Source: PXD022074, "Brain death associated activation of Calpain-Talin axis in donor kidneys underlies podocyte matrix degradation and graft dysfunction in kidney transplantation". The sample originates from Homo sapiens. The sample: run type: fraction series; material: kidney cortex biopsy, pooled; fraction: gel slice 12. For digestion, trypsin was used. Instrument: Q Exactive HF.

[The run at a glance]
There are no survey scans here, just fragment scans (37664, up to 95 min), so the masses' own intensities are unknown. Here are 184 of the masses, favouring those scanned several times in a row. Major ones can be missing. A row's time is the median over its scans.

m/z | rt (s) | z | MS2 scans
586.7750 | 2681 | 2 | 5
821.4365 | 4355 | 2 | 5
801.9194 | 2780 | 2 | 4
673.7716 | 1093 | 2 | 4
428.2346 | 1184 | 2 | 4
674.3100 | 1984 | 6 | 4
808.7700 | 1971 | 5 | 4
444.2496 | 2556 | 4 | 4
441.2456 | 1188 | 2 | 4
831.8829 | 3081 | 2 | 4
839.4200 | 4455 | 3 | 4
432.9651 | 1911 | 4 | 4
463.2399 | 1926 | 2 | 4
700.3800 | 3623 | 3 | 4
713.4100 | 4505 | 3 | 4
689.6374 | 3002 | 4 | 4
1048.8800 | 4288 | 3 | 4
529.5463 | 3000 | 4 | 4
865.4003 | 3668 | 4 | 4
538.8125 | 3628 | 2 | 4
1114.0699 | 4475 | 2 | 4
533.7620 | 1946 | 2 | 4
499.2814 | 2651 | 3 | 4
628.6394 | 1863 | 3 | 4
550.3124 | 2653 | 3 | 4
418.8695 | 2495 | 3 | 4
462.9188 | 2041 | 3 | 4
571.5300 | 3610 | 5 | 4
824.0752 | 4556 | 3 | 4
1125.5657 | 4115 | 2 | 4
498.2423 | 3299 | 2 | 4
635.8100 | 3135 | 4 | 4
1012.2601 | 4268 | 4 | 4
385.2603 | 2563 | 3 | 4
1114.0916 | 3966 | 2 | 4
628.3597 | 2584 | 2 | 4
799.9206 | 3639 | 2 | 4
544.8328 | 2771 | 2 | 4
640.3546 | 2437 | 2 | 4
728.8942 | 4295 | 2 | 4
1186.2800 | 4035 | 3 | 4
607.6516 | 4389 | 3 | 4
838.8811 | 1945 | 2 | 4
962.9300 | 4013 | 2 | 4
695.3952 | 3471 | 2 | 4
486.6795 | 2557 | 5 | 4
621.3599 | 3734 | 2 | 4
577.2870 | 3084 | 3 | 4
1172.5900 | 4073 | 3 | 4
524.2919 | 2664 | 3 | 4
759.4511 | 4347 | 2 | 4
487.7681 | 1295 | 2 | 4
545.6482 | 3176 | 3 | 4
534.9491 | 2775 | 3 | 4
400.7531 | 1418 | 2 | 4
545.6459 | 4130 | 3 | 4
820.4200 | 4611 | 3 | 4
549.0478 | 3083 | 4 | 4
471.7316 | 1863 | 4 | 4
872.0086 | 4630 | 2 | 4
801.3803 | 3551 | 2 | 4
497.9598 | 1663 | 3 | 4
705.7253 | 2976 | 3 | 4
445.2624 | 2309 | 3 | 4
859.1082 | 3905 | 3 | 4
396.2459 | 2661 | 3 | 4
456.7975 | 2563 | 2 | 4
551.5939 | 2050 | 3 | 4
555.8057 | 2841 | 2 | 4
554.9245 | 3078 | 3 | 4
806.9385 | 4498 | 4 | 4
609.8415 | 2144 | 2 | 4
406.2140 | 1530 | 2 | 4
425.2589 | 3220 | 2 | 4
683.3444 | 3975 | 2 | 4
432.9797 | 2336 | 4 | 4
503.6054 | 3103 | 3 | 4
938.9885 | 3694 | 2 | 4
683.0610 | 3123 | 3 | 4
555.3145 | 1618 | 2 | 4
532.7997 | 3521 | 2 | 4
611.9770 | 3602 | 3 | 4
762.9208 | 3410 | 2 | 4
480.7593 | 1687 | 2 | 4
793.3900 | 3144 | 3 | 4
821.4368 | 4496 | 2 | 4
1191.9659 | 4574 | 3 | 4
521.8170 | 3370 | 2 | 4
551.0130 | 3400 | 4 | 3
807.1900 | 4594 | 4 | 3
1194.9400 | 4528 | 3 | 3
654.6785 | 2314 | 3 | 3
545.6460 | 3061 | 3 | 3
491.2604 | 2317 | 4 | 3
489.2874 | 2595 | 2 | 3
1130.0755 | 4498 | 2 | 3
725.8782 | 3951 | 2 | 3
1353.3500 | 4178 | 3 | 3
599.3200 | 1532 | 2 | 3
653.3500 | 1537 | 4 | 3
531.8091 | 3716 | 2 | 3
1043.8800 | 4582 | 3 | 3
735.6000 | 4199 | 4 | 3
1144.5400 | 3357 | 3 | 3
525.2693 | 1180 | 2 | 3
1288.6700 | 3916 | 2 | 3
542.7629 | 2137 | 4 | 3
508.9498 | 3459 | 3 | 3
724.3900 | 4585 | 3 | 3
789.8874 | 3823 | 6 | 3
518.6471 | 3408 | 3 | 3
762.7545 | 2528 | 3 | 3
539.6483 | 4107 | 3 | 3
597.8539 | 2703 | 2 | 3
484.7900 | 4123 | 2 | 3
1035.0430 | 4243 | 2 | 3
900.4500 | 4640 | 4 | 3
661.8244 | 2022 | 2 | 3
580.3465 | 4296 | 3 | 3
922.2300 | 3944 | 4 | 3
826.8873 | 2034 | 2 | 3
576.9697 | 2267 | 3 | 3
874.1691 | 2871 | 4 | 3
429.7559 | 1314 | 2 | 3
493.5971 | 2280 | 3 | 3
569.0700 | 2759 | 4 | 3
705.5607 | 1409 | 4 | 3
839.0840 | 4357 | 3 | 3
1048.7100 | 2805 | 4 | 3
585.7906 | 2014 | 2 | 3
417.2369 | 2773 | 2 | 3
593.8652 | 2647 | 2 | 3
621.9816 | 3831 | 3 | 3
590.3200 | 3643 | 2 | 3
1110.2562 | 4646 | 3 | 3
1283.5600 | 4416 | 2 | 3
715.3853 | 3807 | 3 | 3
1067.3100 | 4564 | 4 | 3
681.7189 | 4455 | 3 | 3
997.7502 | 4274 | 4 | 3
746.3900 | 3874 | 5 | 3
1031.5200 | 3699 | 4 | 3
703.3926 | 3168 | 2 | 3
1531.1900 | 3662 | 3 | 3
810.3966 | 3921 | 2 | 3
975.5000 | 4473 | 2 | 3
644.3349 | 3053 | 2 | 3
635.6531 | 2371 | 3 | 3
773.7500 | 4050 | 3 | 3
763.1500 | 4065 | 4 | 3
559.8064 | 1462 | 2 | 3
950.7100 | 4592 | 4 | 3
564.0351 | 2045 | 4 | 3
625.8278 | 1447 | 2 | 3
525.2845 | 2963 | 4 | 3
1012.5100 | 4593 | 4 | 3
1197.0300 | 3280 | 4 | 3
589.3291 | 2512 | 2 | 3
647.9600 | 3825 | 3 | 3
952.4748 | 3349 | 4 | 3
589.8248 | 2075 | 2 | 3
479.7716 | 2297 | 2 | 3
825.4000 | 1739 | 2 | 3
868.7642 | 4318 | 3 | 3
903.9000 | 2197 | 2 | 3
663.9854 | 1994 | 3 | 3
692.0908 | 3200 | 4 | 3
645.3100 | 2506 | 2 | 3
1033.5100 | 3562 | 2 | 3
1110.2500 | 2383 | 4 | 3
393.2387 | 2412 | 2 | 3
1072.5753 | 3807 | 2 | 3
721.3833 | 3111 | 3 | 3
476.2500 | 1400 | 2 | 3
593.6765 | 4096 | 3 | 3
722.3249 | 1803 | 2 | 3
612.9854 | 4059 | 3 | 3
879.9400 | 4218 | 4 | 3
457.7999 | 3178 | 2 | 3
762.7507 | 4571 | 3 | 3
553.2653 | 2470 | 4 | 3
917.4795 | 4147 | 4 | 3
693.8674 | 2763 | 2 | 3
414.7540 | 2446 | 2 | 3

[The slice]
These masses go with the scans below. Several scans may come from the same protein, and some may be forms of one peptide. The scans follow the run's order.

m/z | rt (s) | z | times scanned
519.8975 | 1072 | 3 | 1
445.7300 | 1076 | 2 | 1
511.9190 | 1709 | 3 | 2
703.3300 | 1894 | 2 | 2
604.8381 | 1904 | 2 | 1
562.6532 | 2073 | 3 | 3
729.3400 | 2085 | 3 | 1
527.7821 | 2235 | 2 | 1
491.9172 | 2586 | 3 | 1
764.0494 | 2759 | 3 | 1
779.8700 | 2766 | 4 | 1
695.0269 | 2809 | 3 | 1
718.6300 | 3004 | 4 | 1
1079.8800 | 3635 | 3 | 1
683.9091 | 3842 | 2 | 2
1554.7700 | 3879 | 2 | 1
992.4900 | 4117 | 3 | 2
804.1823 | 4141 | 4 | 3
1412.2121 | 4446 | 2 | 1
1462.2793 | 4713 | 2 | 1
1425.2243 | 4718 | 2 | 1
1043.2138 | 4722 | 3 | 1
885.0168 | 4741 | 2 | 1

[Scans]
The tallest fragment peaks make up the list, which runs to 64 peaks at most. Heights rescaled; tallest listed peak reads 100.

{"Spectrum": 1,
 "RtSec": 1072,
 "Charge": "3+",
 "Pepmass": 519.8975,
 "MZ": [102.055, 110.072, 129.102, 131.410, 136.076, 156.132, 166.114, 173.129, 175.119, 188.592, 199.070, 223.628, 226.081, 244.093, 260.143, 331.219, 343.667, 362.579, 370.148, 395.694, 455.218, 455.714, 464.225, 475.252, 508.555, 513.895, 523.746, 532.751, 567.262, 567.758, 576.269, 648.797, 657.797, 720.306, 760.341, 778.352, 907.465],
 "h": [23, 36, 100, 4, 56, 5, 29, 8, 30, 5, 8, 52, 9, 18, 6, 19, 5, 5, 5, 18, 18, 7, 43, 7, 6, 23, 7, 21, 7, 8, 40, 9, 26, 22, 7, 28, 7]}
Likeliest peptide: ENYSHHTQDDRR (high, 99%)
Peak annotations:
immonium Y	136.076
y3(2+)	223.628
y7(2+)	464.225
y9(2+)	576.269
immonium H	110.072
y1	175.119
y2(2+)	166.114
y10(2+)	657.797
p-H2O(3+)	513.895
a1	102.055
y8(2+)	532.751
y2	331.219
y7-H2O(2+)	455.218
b2	244.093
y6(2+)	395.694
b2-H2O	226.081
y10-H2O(2+)	648.797
y9-NH3(2+)	567.758
y7-NH3(2+)	455.714
y9-H2O(2+)	567.262
y8-H2O(2+)	523.746

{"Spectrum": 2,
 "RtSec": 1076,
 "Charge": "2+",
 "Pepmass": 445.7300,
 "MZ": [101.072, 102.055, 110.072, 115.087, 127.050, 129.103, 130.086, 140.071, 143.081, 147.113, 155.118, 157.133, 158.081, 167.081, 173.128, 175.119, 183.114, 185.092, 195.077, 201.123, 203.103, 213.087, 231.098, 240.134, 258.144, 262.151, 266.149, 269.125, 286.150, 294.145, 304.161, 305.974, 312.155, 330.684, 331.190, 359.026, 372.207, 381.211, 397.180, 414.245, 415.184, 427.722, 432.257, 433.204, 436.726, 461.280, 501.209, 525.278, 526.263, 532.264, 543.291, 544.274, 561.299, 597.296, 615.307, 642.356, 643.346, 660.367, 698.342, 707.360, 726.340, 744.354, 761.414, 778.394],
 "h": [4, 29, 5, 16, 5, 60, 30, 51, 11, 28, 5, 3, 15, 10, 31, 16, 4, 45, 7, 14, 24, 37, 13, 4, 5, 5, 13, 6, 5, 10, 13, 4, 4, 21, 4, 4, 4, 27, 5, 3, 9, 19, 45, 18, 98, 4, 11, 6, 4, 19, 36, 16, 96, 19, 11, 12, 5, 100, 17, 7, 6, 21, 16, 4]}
Likeliest peptide: ETVEREK (fairly high, 90%)
Peak annotations:
y5	660.367
p-H2O(2+)	436.726
y4	561.299
y1-H2O	129.103
y3	432.257
b2-H2O	213.087
y4-H2O	543.291
internal TV-CO	173.128
y1-NH3	130.086
a1	102.055
y1	147.113
y6(2+)	381.211
a2	203.103
y5(2+)	330.684
b6	744.354
b5-H2O	597.296
y4-NH3	544.274
y6	761.414
internal TV	201.123
b2	231.098
y5-H2O	642.356
b5	615.307
b6-H2O	726.340
internal ER	286.150
y5-NH3	643.346
y2-H2O	258.144
internal TV-H2O	183.114
y6-H2O(2+)	372.207
b3-H2O	312.155
y3-H2O	414.245

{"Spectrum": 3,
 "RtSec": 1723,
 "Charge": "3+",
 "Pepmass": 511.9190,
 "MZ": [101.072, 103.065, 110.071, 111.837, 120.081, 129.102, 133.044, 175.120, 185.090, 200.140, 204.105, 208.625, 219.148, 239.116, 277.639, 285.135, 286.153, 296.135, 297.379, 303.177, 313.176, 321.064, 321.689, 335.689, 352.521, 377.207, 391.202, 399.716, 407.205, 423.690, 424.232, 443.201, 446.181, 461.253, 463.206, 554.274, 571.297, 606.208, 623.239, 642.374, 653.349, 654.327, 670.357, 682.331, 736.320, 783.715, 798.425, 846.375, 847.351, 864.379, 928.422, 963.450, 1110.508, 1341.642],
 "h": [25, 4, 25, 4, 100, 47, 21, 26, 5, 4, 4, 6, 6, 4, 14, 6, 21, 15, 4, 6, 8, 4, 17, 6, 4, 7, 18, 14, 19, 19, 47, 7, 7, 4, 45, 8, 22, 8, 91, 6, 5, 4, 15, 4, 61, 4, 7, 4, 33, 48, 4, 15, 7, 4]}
Likeliest peptide: KGTHFVQLC[+57.0215]C[+57.0215]QR (high, 99%)
Peak annotations:
immonium F	120.081
y4	623.239
y5	736.320
y6	864.379
b4	424.232
y3	463.206
y6-NH3	847.351
y1	175.120
immonium H	110.071
immonium Q	101.072
b5	571.297
immonium C(cam)	133.044
b5(2+)	286.153
b4-NH3	407.205
b7-NH3(2+)	391.202
b6	670.357
y7	963.450
internal GTH	296.135
b7(2+)	399.716
b5-NH3(2+)	277.639
b5-NH3	554.274
y4-NH3	606.208
b7	798.425
y8	1110.508
y3-NH3	446.181
internal GTHF	443.201
a6	642.374
y2	303.177
internal HF	285.135
b6(2+)	335.689
internal TH	239.116
b4-NH3(2+)	204.105

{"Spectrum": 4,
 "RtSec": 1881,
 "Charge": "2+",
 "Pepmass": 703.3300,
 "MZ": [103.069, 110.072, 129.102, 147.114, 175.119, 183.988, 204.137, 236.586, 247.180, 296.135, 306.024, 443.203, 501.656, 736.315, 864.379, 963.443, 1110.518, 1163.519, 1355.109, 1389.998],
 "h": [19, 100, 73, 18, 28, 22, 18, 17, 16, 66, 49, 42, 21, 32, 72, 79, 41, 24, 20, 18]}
Compared with scan 3, this peptide measures about 128.09 Da lighter. The peaks in common include scan 3's y1, y5, y6, y7 and y8. Moved by the same mass: scan 3's b4 to 296.135 (b3 here), b5 to 443.203 (b4 here).
Likeliest peptide: GTHFVQLC[+57.0215]C[+57.0215]QR (high, 99%)
Peak annotations:
immonium H	110.072
y7	963.443
y6	864.379
b3	296.135
b4	443.203
y8	1110.518
y5	736.315
y1	175.119

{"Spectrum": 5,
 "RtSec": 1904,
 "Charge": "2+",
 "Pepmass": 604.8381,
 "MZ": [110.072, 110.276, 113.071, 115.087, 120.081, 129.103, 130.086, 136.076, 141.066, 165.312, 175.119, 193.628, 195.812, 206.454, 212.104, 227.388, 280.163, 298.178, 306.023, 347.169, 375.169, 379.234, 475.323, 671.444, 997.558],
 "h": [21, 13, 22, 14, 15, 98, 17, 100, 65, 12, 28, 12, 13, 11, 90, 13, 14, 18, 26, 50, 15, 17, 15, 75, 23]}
Likeliest peptide: [+26.0157]-GGAYYPVTVKK (fairly high, 85%)
Peak annotations:
immonium Y	136.076
y1-H2O	129.103
b3	212.104
y6	671.444
b2	141.066
a4	347.169
y8	997.558
a2	113.071
internal PVT	298.178
y1-NH3	130.086
b4	375.169
y4	475.323

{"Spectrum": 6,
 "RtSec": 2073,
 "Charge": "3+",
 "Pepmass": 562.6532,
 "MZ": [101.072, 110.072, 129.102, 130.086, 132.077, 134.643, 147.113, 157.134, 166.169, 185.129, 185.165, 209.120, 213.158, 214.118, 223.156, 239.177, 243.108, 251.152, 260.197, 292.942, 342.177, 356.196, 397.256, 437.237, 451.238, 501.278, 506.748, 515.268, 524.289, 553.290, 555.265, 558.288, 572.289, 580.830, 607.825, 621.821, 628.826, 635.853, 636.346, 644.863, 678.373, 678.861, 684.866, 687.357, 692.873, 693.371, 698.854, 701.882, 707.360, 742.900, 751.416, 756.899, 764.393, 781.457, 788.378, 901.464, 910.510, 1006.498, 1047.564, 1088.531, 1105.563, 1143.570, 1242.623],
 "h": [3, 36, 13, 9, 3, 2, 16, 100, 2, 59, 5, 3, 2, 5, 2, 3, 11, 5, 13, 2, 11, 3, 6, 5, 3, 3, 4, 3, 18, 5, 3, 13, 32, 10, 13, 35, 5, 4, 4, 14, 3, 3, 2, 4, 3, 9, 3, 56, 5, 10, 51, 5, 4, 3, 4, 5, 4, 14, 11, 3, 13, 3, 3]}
Likeliest peptide: ALVNQLHERVEHIK (high, 99%)
Peak annotations:
a2	157.134
b2	185.129
y11(2+)	701.882
y12(2+)	751.416
immonium H	110.072
y8(2+)	524.289
y1	147.113
y10(2+)	644.863
y2	260.197
y1-H2O	129.102
y8	1047.564
internal VNQ	342.177
internal NQ	243.108
b10(2+)	580.830
y12-NH3(2+)	742.900
y11-NH3(2+)	693.371
y1-NH3	130.086
y3	397.256
internal LH	251.152
internal LV-CO	185.165
internal VN	214.118
y7	910.510
b11-H2O(2+)	636.346
y10-H2O(2+)	635.853
y11-H2O(2+)	692.873
immonium Q	101.072
y12(3+)	501.278
internal NQL	356.196
internal LV	213.158
internal LH-CO	223.156

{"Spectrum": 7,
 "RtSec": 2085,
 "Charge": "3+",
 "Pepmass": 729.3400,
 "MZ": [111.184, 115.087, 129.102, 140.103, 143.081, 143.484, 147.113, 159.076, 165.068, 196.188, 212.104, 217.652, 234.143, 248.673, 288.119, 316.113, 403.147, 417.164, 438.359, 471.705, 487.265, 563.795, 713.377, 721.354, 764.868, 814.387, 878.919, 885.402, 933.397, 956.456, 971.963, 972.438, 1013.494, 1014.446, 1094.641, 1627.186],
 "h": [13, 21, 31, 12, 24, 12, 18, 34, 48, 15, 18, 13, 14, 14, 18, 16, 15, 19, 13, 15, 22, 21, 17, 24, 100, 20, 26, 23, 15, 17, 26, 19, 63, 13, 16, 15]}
Likeliest peptide: AATGEEVSAEDLGGADLHC[+57.0215]RK (high, 99%)
Peak annotations:
y14(2+)	764.868
y9	1013.494
internal TG	159.076
y1-H2O	129.102
y18(2+)	971.963
y16(2+)	878.919
b2	143.081
y13(2+)	721.354
a2	115.087
y10(2+)	563.795
y15(2+)	814.387
internal TGEE	417.164
internal TGE	288.119
y1	147.113
y8	956.456
y5	713.377
internal GEE	316.113
b19-H2O(2+)	933.397
internal SAED	403.147

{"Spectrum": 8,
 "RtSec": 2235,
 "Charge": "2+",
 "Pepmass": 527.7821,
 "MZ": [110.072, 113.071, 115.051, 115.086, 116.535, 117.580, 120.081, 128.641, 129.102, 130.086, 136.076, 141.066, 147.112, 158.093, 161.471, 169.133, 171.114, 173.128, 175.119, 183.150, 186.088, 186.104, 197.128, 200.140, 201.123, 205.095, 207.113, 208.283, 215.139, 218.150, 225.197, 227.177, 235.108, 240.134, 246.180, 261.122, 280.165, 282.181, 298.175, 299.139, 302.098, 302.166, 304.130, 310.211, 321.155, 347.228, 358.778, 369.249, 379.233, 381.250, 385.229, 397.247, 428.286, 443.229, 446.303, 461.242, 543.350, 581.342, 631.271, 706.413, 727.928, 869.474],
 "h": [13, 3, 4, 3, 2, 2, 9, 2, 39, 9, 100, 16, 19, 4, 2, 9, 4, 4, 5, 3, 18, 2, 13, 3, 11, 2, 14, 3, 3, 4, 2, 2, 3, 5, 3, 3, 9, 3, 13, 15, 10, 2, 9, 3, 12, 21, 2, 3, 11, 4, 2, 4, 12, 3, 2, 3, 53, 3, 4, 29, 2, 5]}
Likeliest peptide: GGAYYPVTVK (high, 99%)
Peak annotations:
immonium Y	136.076
y5	543.350
y1-H2O	129.102
y6	706.413
y3	347.228
y1	147.112
b3	186.088
internal AY-CO	207.113
internal PVT	298.175
internal PV	197.128
y4-H2O	428.286
internal VT	201.123
internal PV-CO	169.133
internal PVT-H2O	280.165
y1-NH3	130.086
y7	869.474
internal PVTV	397.247
internal VT-CO	173.128
b2	115.051
a3	158.093
internal AY	235.108
internal YPVT	461.242
internal YP	261.122
y2	246.180
y4	446.303

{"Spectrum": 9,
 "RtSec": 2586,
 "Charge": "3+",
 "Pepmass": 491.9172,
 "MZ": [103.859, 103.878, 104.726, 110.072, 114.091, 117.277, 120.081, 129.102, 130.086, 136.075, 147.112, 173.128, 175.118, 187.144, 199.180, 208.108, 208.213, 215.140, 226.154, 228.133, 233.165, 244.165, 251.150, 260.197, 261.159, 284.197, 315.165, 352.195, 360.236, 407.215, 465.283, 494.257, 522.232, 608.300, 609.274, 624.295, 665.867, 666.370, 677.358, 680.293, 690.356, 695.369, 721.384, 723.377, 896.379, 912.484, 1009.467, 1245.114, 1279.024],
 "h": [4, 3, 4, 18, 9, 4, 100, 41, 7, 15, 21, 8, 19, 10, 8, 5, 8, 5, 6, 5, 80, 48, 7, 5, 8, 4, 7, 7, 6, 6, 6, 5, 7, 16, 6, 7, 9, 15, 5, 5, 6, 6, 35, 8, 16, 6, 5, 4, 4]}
Likeliest peptide: ITLHITDASDMTR (high, 99%)
Peak annotations:
y1	175.118
immonium H	110.072
y8	896.379
a2	187.144
y4	522.232
y3	407.215
b4	465.283
y5	609.274
b2	215.140
y9	1009.467
y6	680.293

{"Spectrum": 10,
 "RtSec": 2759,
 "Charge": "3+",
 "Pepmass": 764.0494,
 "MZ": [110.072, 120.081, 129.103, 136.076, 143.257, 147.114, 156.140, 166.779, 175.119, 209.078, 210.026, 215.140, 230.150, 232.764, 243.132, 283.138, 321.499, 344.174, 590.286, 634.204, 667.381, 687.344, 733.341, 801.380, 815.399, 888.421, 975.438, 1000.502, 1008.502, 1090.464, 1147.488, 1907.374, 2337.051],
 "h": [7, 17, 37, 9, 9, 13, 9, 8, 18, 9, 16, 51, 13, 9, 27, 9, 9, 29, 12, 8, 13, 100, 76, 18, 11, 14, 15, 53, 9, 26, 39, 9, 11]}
Likeliest peptide: ELVTKNPFTLGDSSNPGQTER (fairly high, 90%)
Peak annotations:
y6	687.344
a2	215.140
y11	1147.488
y6(2+)	344.174
b2	243.132
y10	1090.464
y1	175.119
y7	801.380
immonium F	120.081
y9	975.438
y8	888.421
internal TK	230.150
b6-H2O	667.381
y5	590.286
internal PGQ	283.138

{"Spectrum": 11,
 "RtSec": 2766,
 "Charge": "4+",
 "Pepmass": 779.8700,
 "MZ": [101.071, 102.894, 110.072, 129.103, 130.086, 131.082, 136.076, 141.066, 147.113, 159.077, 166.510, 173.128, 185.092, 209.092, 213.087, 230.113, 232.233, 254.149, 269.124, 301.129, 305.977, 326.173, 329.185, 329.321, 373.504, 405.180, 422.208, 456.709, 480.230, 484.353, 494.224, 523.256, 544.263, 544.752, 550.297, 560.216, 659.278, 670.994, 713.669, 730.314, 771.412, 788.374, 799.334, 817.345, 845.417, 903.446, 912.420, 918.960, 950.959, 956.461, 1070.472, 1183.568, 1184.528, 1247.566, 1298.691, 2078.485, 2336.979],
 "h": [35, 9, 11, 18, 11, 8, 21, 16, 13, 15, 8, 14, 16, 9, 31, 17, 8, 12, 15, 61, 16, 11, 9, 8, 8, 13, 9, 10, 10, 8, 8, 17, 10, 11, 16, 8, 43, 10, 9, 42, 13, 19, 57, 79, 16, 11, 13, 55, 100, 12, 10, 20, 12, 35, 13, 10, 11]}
Likeliest peptide: YHGDSVASLGTQPDLGSALYQENYKQM[+15.9949]K (high, 99%)
Peak annotations:
y16(2+)	950.959
b8	817.345
b2	301.129
b8-H2O	799.334
y16-CH4SO(2+)	918.960
b6	659.278
b7	730.314
y9	1247.566
immonium Q	101.071
internal PD	213.087
immonium Y	136.076
y9-CH4SO	1183.568
y13(2+)	788.374
y1-H2O	129.103
internal TQ	230.113
internal AS-H2O	141.066
y4	550.297
internal PD-CO	185.092
internal AS	159.077
b9-H2O	912.420
y1	147.113
y3-NH3	405.180
y7	956.461
b11(2+)	544.752
immonium H	110.072
y1-NH3	130.086
internal PDL	326.173
b9-H2O(2+)	456.709
b11-H2O	1070.472
y3	422.208
b5	560.216
internal AS-CO	131.082
b10(2+)	494.224

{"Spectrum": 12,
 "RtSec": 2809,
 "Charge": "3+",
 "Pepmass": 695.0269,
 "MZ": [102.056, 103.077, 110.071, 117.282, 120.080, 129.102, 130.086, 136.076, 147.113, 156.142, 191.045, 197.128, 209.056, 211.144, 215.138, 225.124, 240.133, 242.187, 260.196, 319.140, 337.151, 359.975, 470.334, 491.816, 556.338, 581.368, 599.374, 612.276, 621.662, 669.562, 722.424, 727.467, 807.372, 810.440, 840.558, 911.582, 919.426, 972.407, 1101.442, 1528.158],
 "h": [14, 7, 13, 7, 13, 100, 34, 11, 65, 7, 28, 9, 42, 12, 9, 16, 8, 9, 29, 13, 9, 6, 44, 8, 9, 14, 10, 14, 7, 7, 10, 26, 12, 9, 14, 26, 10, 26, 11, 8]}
Likeliest peptide: EGKQFSSADEAALKEPIIK and a sodium ion in place of a proton (+21.982 Da), position not fixed by the fragments (fairly high, 90%)
Peak annotations:
y1-H2O	129.102
y1	147.113
y4	470.334
b2	209.056
y1-NH3	130.086
y2	260.196
b2-H2O	191.045
y6	727.467
b9	972.407
y8	911.582
y7	840.558
y5-H2O	581.368
immonium E	102.056
b5	612.276
immonium F	120.080
b3-H2O	319.140
internal PI	211.144
b15(2+)	807.372
b10	1101.442
y5	599.374
y2-H2O	242.187
y10(2+)	556.338
b3	337.151
y9(2+)	491.816

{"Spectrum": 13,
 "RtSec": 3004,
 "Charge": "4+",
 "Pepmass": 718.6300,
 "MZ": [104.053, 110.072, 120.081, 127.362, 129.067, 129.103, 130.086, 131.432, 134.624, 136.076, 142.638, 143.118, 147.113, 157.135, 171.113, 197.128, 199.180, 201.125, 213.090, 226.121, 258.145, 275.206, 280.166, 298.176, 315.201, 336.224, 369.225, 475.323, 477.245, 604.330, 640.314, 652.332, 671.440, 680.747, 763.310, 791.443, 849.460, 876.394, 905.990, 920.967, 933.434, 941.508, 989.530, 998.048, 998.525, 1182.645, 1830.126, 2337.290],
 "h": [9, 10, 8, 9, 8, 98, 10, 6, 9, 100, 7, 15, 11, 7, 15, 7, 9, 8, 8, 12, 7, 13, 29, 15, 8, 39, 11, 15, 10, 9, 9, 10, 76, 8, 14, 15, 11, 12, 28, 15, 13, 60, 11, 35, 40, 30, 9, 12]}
Likeliest peptide: VSGVEC[+57.0215]MIIANDATVKGGAYYPVTVKK via the M+1 peak (fairly high, 90%)
Peak annotations:
immonium Y	136.076
y1-H2O	129.103
y6	671.440
y18(2+)	941.508
y6(2+)	336.224
y19(2+)	998.048
y11	1182.645
internal PVT-H2O	280.166
y17(2+)	905.990
y15(2+)	791.443
y4	475.323
internal PVT	298.176
b7	763.310
y2	275.206
b8	876.394
b3-H2O	226.121
y1	147.113
y19-NH3(2+)	989.530
y1-NH3	130.086
immonium M	104.053
y17(3+)	604.330
internal TV	201.125
internal GA	129.067
internal PV	197.128

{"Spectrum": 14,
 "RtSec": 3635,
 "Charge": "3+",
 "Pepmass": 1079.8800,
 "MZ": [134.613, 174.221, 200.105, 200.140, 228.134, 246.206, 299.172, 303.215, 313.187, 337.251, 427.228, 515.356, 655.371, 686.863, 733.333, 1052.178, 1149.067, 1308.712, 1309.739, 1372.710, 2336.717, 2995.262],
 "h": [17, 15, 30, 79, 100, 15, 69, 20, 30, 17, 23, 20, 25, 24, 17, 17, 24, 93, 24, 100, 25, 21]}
Likeliest peptide: NIAQIAVVMGSC[+57.0215]TAGGAYVPAM[+15.9949]ADENIIVRK via the M+2 peak (low, 60%)
Peak annotations:
b2	228.134
y12	1372.710
y12-CH4SO	1308.712
a2	200.140
b3	299.172
internal IAQ	313.187
y12(2+)	686.863
b4	427.228
y2	303.215
y4	515.356

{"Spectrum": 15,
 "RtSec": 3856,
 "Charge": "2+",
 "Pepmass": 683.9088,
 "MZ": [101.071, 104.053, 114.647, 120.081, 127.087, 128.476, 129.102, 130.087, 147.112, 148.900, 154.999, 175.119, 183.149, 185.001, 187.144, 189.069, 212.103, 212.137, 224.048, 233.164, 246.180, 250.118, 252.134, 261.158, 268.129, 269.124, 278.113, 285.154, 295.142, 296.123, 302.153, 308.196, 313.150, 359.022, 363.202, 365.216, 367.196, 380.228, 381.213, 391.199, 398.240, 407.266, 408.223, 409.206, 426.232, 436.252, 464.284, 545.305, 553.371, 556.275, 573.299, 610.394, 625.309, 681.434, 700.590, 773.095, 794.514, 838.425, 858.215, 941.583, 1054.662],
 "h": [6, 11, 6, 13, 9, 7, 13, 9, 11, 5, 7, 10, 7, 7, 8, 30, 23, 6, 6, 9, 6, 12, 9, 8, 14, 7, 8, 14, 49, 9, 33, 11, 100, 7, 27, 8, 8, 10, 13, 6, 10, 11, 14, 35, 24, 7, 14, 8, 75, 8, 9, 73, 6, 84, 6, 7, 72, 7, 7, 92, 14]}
Likeliest peptide: [+26.0157]-QGTIFLAGPPLVK (fairly high, 85%)
Peak annotations:
b3	313.150
y9	941.583
y7	681.434
y5	553.371
y6	610.394
y8	794.514
b3-H2O	295.142
b4-NH3	409.206
b4	426.232
b2	212.103
y10	1054.662
b4-H2O	408.223
a3	285.154
y1-H2O	129.102
immonium F	120.081
internal PPLV	407.266
internal PPL	308.196
y1	147.112
a4	398.240
internal IF-CO	233.164
a1	127.087
internal GPP	252.134
y1-NH3	130.087
b5	573.299
b3-NH3	296.123
internal IF	261.158
b5-NH3	556.275
internal GPPL	365.216
a5	545.305
y2	246.180
immonium Q	101.071

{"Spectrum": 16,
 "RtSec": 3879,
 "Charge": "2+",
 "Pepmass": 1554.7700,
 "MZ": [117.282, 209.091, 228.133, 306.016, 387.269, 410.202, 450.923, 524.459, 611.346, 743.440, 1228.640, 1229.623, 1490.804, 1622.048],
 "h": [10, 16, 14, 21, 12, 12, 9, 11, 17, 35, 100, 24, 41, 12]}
Likeliest peptide: NIAQIAVVM[+15.9949]GSC[+57.0215]TAGGAYVPAMADENIIVR via the M+1 peak (low, 60%)
Peak annotations:
y11	1228.640
y6	743.440
b6	611.346
b2	228.133
y3	387.269
b4-NH3	410.202

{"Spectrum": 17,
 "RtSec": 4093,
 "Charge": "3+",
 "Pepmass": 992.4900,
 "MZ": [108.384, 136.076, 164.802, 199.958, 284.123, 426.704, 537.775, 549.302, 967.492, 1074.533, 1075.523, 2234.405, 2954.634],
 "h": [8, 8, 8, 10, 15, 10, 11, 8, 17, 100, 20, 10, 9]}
Likeliest peptide: NLQLLMDRVDEMSQDIVKYNTYMR (low, 60%)
Peak annotations:
y8	1074.533
b8-NH3	967.492
y8(2+)	537.775
immonium Y	136.076

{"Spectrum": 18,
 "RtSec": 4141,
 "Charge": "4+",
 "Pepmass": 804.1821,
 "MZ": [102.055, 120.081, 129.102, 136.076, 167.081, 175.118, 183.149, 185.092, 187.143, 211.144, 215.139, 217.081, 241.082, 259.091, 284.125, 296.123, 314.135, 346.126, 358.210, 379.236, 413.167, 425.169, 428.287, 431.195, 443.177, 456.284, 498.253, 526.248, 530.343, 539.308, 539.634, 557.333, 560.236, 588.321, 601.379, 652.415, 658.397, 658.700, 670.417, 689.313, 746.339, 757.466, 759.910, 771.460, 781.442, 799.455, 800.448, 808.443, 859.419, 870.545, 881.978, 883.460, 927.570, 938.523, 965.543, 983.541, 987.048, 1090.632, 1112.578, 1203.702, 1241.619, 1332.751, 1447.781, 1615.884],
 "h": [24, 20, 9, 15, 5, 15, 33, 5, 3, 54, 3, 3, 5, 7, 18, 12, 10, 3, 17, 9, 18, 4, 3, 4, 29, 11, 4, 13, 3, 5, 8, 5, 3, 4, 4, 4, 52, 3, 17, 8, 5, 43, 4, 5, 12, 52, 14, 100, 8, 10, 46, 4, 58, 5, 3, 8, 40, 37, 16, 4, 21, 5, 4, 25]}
Likeliest peptide: KLDVTIEPSEEPLFPADELYGIVGANLKR (high, 99%)
Peak annotations:
y15(2+)	808.443
y9	927.570
internal PL	211.144
b7	799.455
y6	658.397
y16(2+)	881.978
y7	757.466
y18(2+)	987.048
y10	1090.632
internal PL-CO	183.149
internal EPSE	443.177
y15	1615.884
immonium E	102.055
b11	1241.619
immonium F	120.081
internal PADE	413.167
internal PAD	284.125
internal PLF	358.210
b6	670.417
b10	1112.578
y1	175.118
immonium Y	136.076
internal PADEL	526.248
internal EPS-H2O	296.123
b7-H2O	781.442
b4	456.284
internal EPS	314.135
y8	870.545
y7(2+)	379.236
b9	983.541
internal PADELY	689.313
internal EE	259.091
y15(3+)	539.308
y12	1332.751
a7	771.460
y17(2+)	938.523
internal EE-H2O	241.082
internal PS-H2O	167.081
b5	557.333
internal PS	185.092
y11	1203.702
y14(2+)	759.910
b6-H2O	652.415
y13	1447.781
y5	601.379
y16(3+)	588.321
internal FPAD	431.195
internal TI	215.139
a4	428.287
b9-H2O	965.543
internal SE	217.081
y4	530.343
internal SEE	346.126
internal TI-CO	187.143

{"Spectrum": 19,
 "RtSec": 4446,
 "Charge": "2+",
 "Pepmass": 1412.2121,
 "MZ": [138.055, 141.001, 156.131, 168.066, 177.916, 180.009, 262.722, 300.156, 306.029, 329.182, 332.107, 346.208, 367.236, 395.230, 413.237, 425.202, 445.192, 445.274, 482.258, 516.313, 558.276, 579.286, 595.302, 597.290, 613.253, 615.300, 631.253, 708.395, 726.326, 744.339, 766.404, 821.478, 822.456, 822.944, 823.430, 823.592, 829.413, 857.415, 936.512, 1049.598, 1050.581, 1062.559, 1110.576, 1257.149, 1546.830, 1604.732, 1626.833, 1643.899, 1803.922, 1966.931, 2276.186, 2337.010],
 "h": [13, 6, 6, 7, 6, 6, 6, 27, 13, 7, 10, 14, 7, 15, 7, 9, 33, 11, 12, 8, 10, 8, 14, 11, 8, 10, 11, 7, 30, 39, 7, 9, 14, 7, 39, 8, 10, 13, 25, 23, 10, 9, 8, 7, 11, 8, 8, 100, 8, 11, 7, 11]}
Likeliest peptide: EGILSDEIYC[+57.0215]PPETAVLLGSYAVQAK (high, 99%)
Peak annotations:
y16	1643.899
y8	823.430
b7	744.339
internal LSDE	445.192
b7-H2O	726.326
b3	300.156
y9	936.512
y10	1049.598
b4-H2O	395.230
y16(2+)	822.456
y3	346.208
b8	857.415
b5-H2O	482.258
b6-H2O	597.290
y15	1546.830
y4	445.274
internal SDE	332.107
b6	615.300
internal PPET	425.202
y17	1803.922
y5	516.313
b14	1604.732
b4	413.237
y3-NH3	329.182
y7	766.404

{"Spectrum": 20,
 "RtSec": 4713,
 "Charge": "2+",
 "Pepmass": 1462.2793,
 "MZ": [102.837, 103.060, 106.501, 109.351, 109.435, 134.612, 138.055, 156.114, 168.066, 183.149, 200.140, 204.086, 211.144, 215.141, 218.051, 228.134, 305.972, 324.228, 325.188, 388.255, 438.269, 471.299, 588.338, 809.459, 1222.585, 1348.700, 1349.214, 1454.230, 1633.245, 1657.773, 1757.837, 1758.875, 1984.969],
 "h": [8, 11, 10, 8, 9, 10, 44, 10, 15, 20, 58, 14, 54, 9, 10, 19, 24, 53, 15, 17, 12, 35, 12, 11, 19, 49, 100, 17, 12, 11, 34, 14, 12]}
Likeliest peptide: NIPLLFLQNITGFMVGREYEAEGIAK (fairly high, 90%)
Peak annotations:
y24(2+) isotope	1349.214
a2	200.140
internal IPL	324.228
y24(2+)	1348.700
y16	1757.837
b2	228.134
y11	1222.585
y4	388.255
b3	325.188
b4	438.269
y18	1984.969
y6	588.338

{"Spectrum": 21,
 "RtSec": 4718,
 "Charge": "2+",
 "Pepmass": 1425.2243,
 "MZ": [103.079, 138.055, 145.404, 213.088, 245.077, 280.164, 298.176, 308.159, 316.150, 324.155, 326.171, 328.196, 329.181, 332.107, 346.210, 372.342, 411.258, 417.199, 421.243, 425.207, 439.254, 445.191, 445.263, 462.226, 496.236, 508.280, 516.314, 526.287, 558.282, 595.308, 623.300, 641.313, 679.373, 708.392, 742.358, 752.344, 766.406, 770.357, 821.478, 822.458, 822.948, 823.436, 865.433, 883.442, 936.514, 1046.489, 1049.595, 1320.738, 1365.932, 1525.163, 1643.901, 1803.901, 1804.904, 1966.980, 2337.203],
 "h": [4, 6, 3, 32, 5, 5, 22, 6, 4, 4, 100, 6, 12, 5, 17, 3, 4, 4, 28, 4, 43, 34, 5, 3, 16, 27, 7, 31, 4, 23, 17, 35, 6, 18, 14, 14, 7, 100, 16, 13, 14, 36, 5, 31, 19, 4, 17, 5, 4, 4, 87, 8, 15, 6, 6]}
Against scan 19, the neutral mass is about 26.02 Da heavier. The peaks in common include scan 19's y5, y7, y8, y9, y10, y16, y16(2+) and y17. Shifted by that mass: that scan's b3 to 326.171, b4 to 439.254, b6 to 641.313, b7 to 770.357, b8 to 883.442.
Likeliest peptide: [+26.0157]-EGILSDEIYC[+57.0215]PPETAVLLGSYAVQAK (fairly high, 90%)
Peak annotations:
b7	770.357
b3	326.171
y16	1643.901
b4	439.254
y8	823.436
b6	641.313
internal LSDE	445.191
b2	213.088
b5	526.287
b8	883.442
b4-H2O	421.243
b5-H2O	508.280
internal PPETAV	595.308
a3	298.176
y9	936.514
b6-H2O	623.300
y3	346.210
y10	1049.595
internal PPETA	496.236
y17 isotope	1804.904
b7-H2O	752.344
a7	742.358
y16(2+)	822.458
y3-NH3	329.181
y17	1803.901
y5	516.314
y7	766.406
y3-H2O	328.196
y18	1966.980
b3-H2O	308.159
y6	679.373
y13	1320.738
b8-H2O	865.433
internal SDE	332.107
internal DE	245.077
b9	1046.489
internal PPE	324.155
internal LSD	316.150
a4	411.258

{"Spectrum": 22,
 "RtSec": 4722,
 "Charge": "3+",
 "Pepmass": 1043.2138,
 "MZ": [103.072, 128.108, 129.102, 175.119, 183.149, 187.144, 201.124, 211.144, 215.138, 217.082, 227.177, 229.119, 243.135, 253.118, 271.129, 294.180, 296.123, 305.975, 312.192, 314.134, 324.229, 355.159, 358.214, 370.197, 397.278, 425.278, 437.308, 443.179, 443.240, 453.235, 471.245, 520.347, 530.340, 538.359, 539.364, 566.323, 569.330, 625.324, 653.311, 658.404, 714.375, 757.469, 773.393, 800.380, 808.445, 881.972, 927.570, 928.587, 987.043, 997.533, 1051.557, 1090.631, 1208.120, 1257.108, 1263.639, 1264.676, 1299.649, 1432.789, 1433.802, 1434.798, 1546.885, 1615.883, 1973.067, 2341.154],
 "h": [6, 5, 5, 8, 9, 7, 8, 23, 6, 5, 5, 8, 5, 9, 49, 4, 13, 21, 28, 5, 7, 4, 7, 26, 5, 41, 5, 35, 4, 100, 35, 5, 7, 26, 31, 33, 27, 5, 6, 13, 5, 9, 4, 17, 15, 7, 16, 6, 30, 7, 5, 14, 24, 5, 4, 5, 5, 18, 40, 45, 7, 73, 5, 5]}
Relative to scan 18, the neutral mass is about 86.08 Da lighter. Recurring here: that scan's y6, y7, y9, y10, y15, y15(2+), y16(2+) and y18(2+). Moved by the same mass: that scan's b4 to 370.197 (b3 here), b5 to 471.245 (b4 here).
Likeliest peptide: [+42.0106]-LDVTIEPSEEPLFPADELYGIVGANLKR (fairly high, 85%)
Peak annotations:
b4-H2O	453.235
y15	1615.883
b2	271.129
internal EPSE	443.179
b4	471.245
b5-H2O	566.323
y18(2+)	987.043
b3	370.197
y22(2+)	1208.120
internal PL	211.144
y9	927.570
y15(2+)	808.445
y10	1090.631
y6	658.404
internal EPS-H2O	296.123
b2-H2O	253.118
y7	757.469
internal PL-CO	183.149
internal VT	201.124
y1	175.119
y16(2+)	881.972
y4	530.340
internal TI-CO	187.144
internal PLF	358.214
internal TI	215.138
internal PSEEPL	653.311
y19(2+)	1051.557
a2	243.135
a1	128.108
internal EPS	314.134
internal SE	217.082
y18	1973.067
y23-H2O(2+)	1263.639

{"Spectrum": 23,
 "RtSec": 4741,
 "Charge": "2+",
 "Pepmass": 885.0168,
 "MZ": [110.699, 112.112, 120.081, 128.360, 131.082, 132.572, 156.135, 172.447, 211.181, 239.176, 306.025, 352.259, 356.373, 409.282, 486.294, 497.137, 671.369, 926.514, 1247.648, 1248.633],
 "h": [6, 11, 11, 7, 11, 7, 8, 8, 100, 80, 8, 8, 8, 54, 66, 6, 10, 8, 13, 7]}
Likeliest peptide: [+26.0157]-LVLGLSFSAALNAPIEK (low, 40%)
Peak annotations:
a2	211.181
b2	239.176
y4	486.294
b4	409.282
y12	1247.648
immonium F	120.081
a1	112.112
y6	671.369
y9	926.514
b3	352.259

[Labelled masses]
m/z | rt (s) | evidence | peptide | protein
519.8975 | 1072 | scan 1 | ENYSHHTQDDRR | TAF15
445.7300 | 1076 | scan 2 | ETVEREK | EZR
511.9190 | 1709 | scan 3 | KGTHFVQLC[+57.0215]C[+57.0215]QR | MCCC2
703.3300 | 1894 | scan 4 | GTHFVQLC[+57.0215]C[+57.0215]QR | MCCC2
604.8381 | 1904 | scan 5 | [+26.0157]-GGAYYPVTVKK | MCCC2
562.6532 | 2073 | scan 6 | ALVNQLHERVEHIK | MCCC2
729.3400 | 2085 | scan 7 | AATGEEVSAEDLGGADLHC[+57.0215]RK | MCCC2
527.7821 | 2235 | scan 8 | GGAYYPVTVK | MCCC2
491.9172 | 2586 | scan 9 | ITLHITDASDMTR | ZPR1
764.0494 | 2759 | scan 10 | ELVTKNPFTLGDSSNPGQTER | ZPR1
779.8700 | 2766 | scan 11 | YHGDSVASLGTQPDLGSALYQENYKQM[+15.9949]K | MCCC2
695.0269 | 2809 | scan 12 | EGKQFSSADEAALKEPIIK with a sodium ion in place of a proton (+21.982 Da) (unlocalised) | MCCC2
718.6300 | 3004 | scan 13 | VSGVEC[+57.0215]MIIANDATVKGGAYYPVTVKK via the M+1 peak | MCCC2
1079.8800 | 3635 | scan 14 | NIAQIAVVMGSC[+57.0215]TAGGAYVPAM[+15.9949]ADENIIVRK via the M+2 peak (uncertain) | MCCC2, if the peptide is right
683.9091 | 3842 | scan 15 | [+26.0157]-QGTIFLAGPPLVK | MCCC2
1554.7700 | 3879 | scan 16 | NIAQIAVVM[+15.9949]GSC[+57.0215]TAGGAYVPAMADENIIVR via the M+1 peak (uncertain) | MCCC2, if the peptide is right
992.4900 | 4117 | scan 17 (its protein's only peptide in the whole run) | NLQLLMDRVDEMSQDIVKYNTYMR (uncertain) | EIF3H, if the peptide is right (rests on one peptide)
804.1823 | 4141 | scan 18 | KLDVTIEPSEEPLFPADELYGIVGANLKR | MCCC2
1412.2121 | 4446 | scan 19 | EGILSDEIYC[+57.0215]PPETAVLLGSYAVQAK | EZR
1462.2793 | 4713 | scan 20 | NIPLLFLQNITGFMVGREYEAEGIAK | MCCC2
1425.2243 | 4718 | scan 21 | [+26.0157]-EGILSDEIYC[+57.0215]PPETAVLLGSYAVQAK | EZR
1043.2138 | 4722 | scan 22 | [+42.0106]-LDVTIEPSEEPLFPADELYGIVGANLKR | MCCC2
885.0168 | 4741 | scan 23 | [+26.0157]-LVLGLSFSAALNAPIEK (only a guess) | MCCC2, if the peptide is right

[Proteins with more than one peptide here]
- Scans 2, 19 and 21: 2 peptides of Ezrin (EZR, P15311). These scans cover residues 108-133 and 331-337 of its 586 residues.
- Scans 3, 4, 5, 6, 7, 8, 11, 12, 13, 15, 18, 20 and 22: 13 peptides of Methylcrotonoyl-CoA carboxylase beta chain, mitochondrial (MCCC2, Q9HCC0). These scans cover residues 23-64, 126-152, 236-269, 299-327, 383-420 and 493-511 of its 563 residues. Scans 14, 16 and 23 may belong here too.
- Scans 9 and 10: 2 peptides of Zinc finger protein ZPR1 (ZPR1, O75312). These scans cover residues 311-323 and 363-383 of its 459 residues.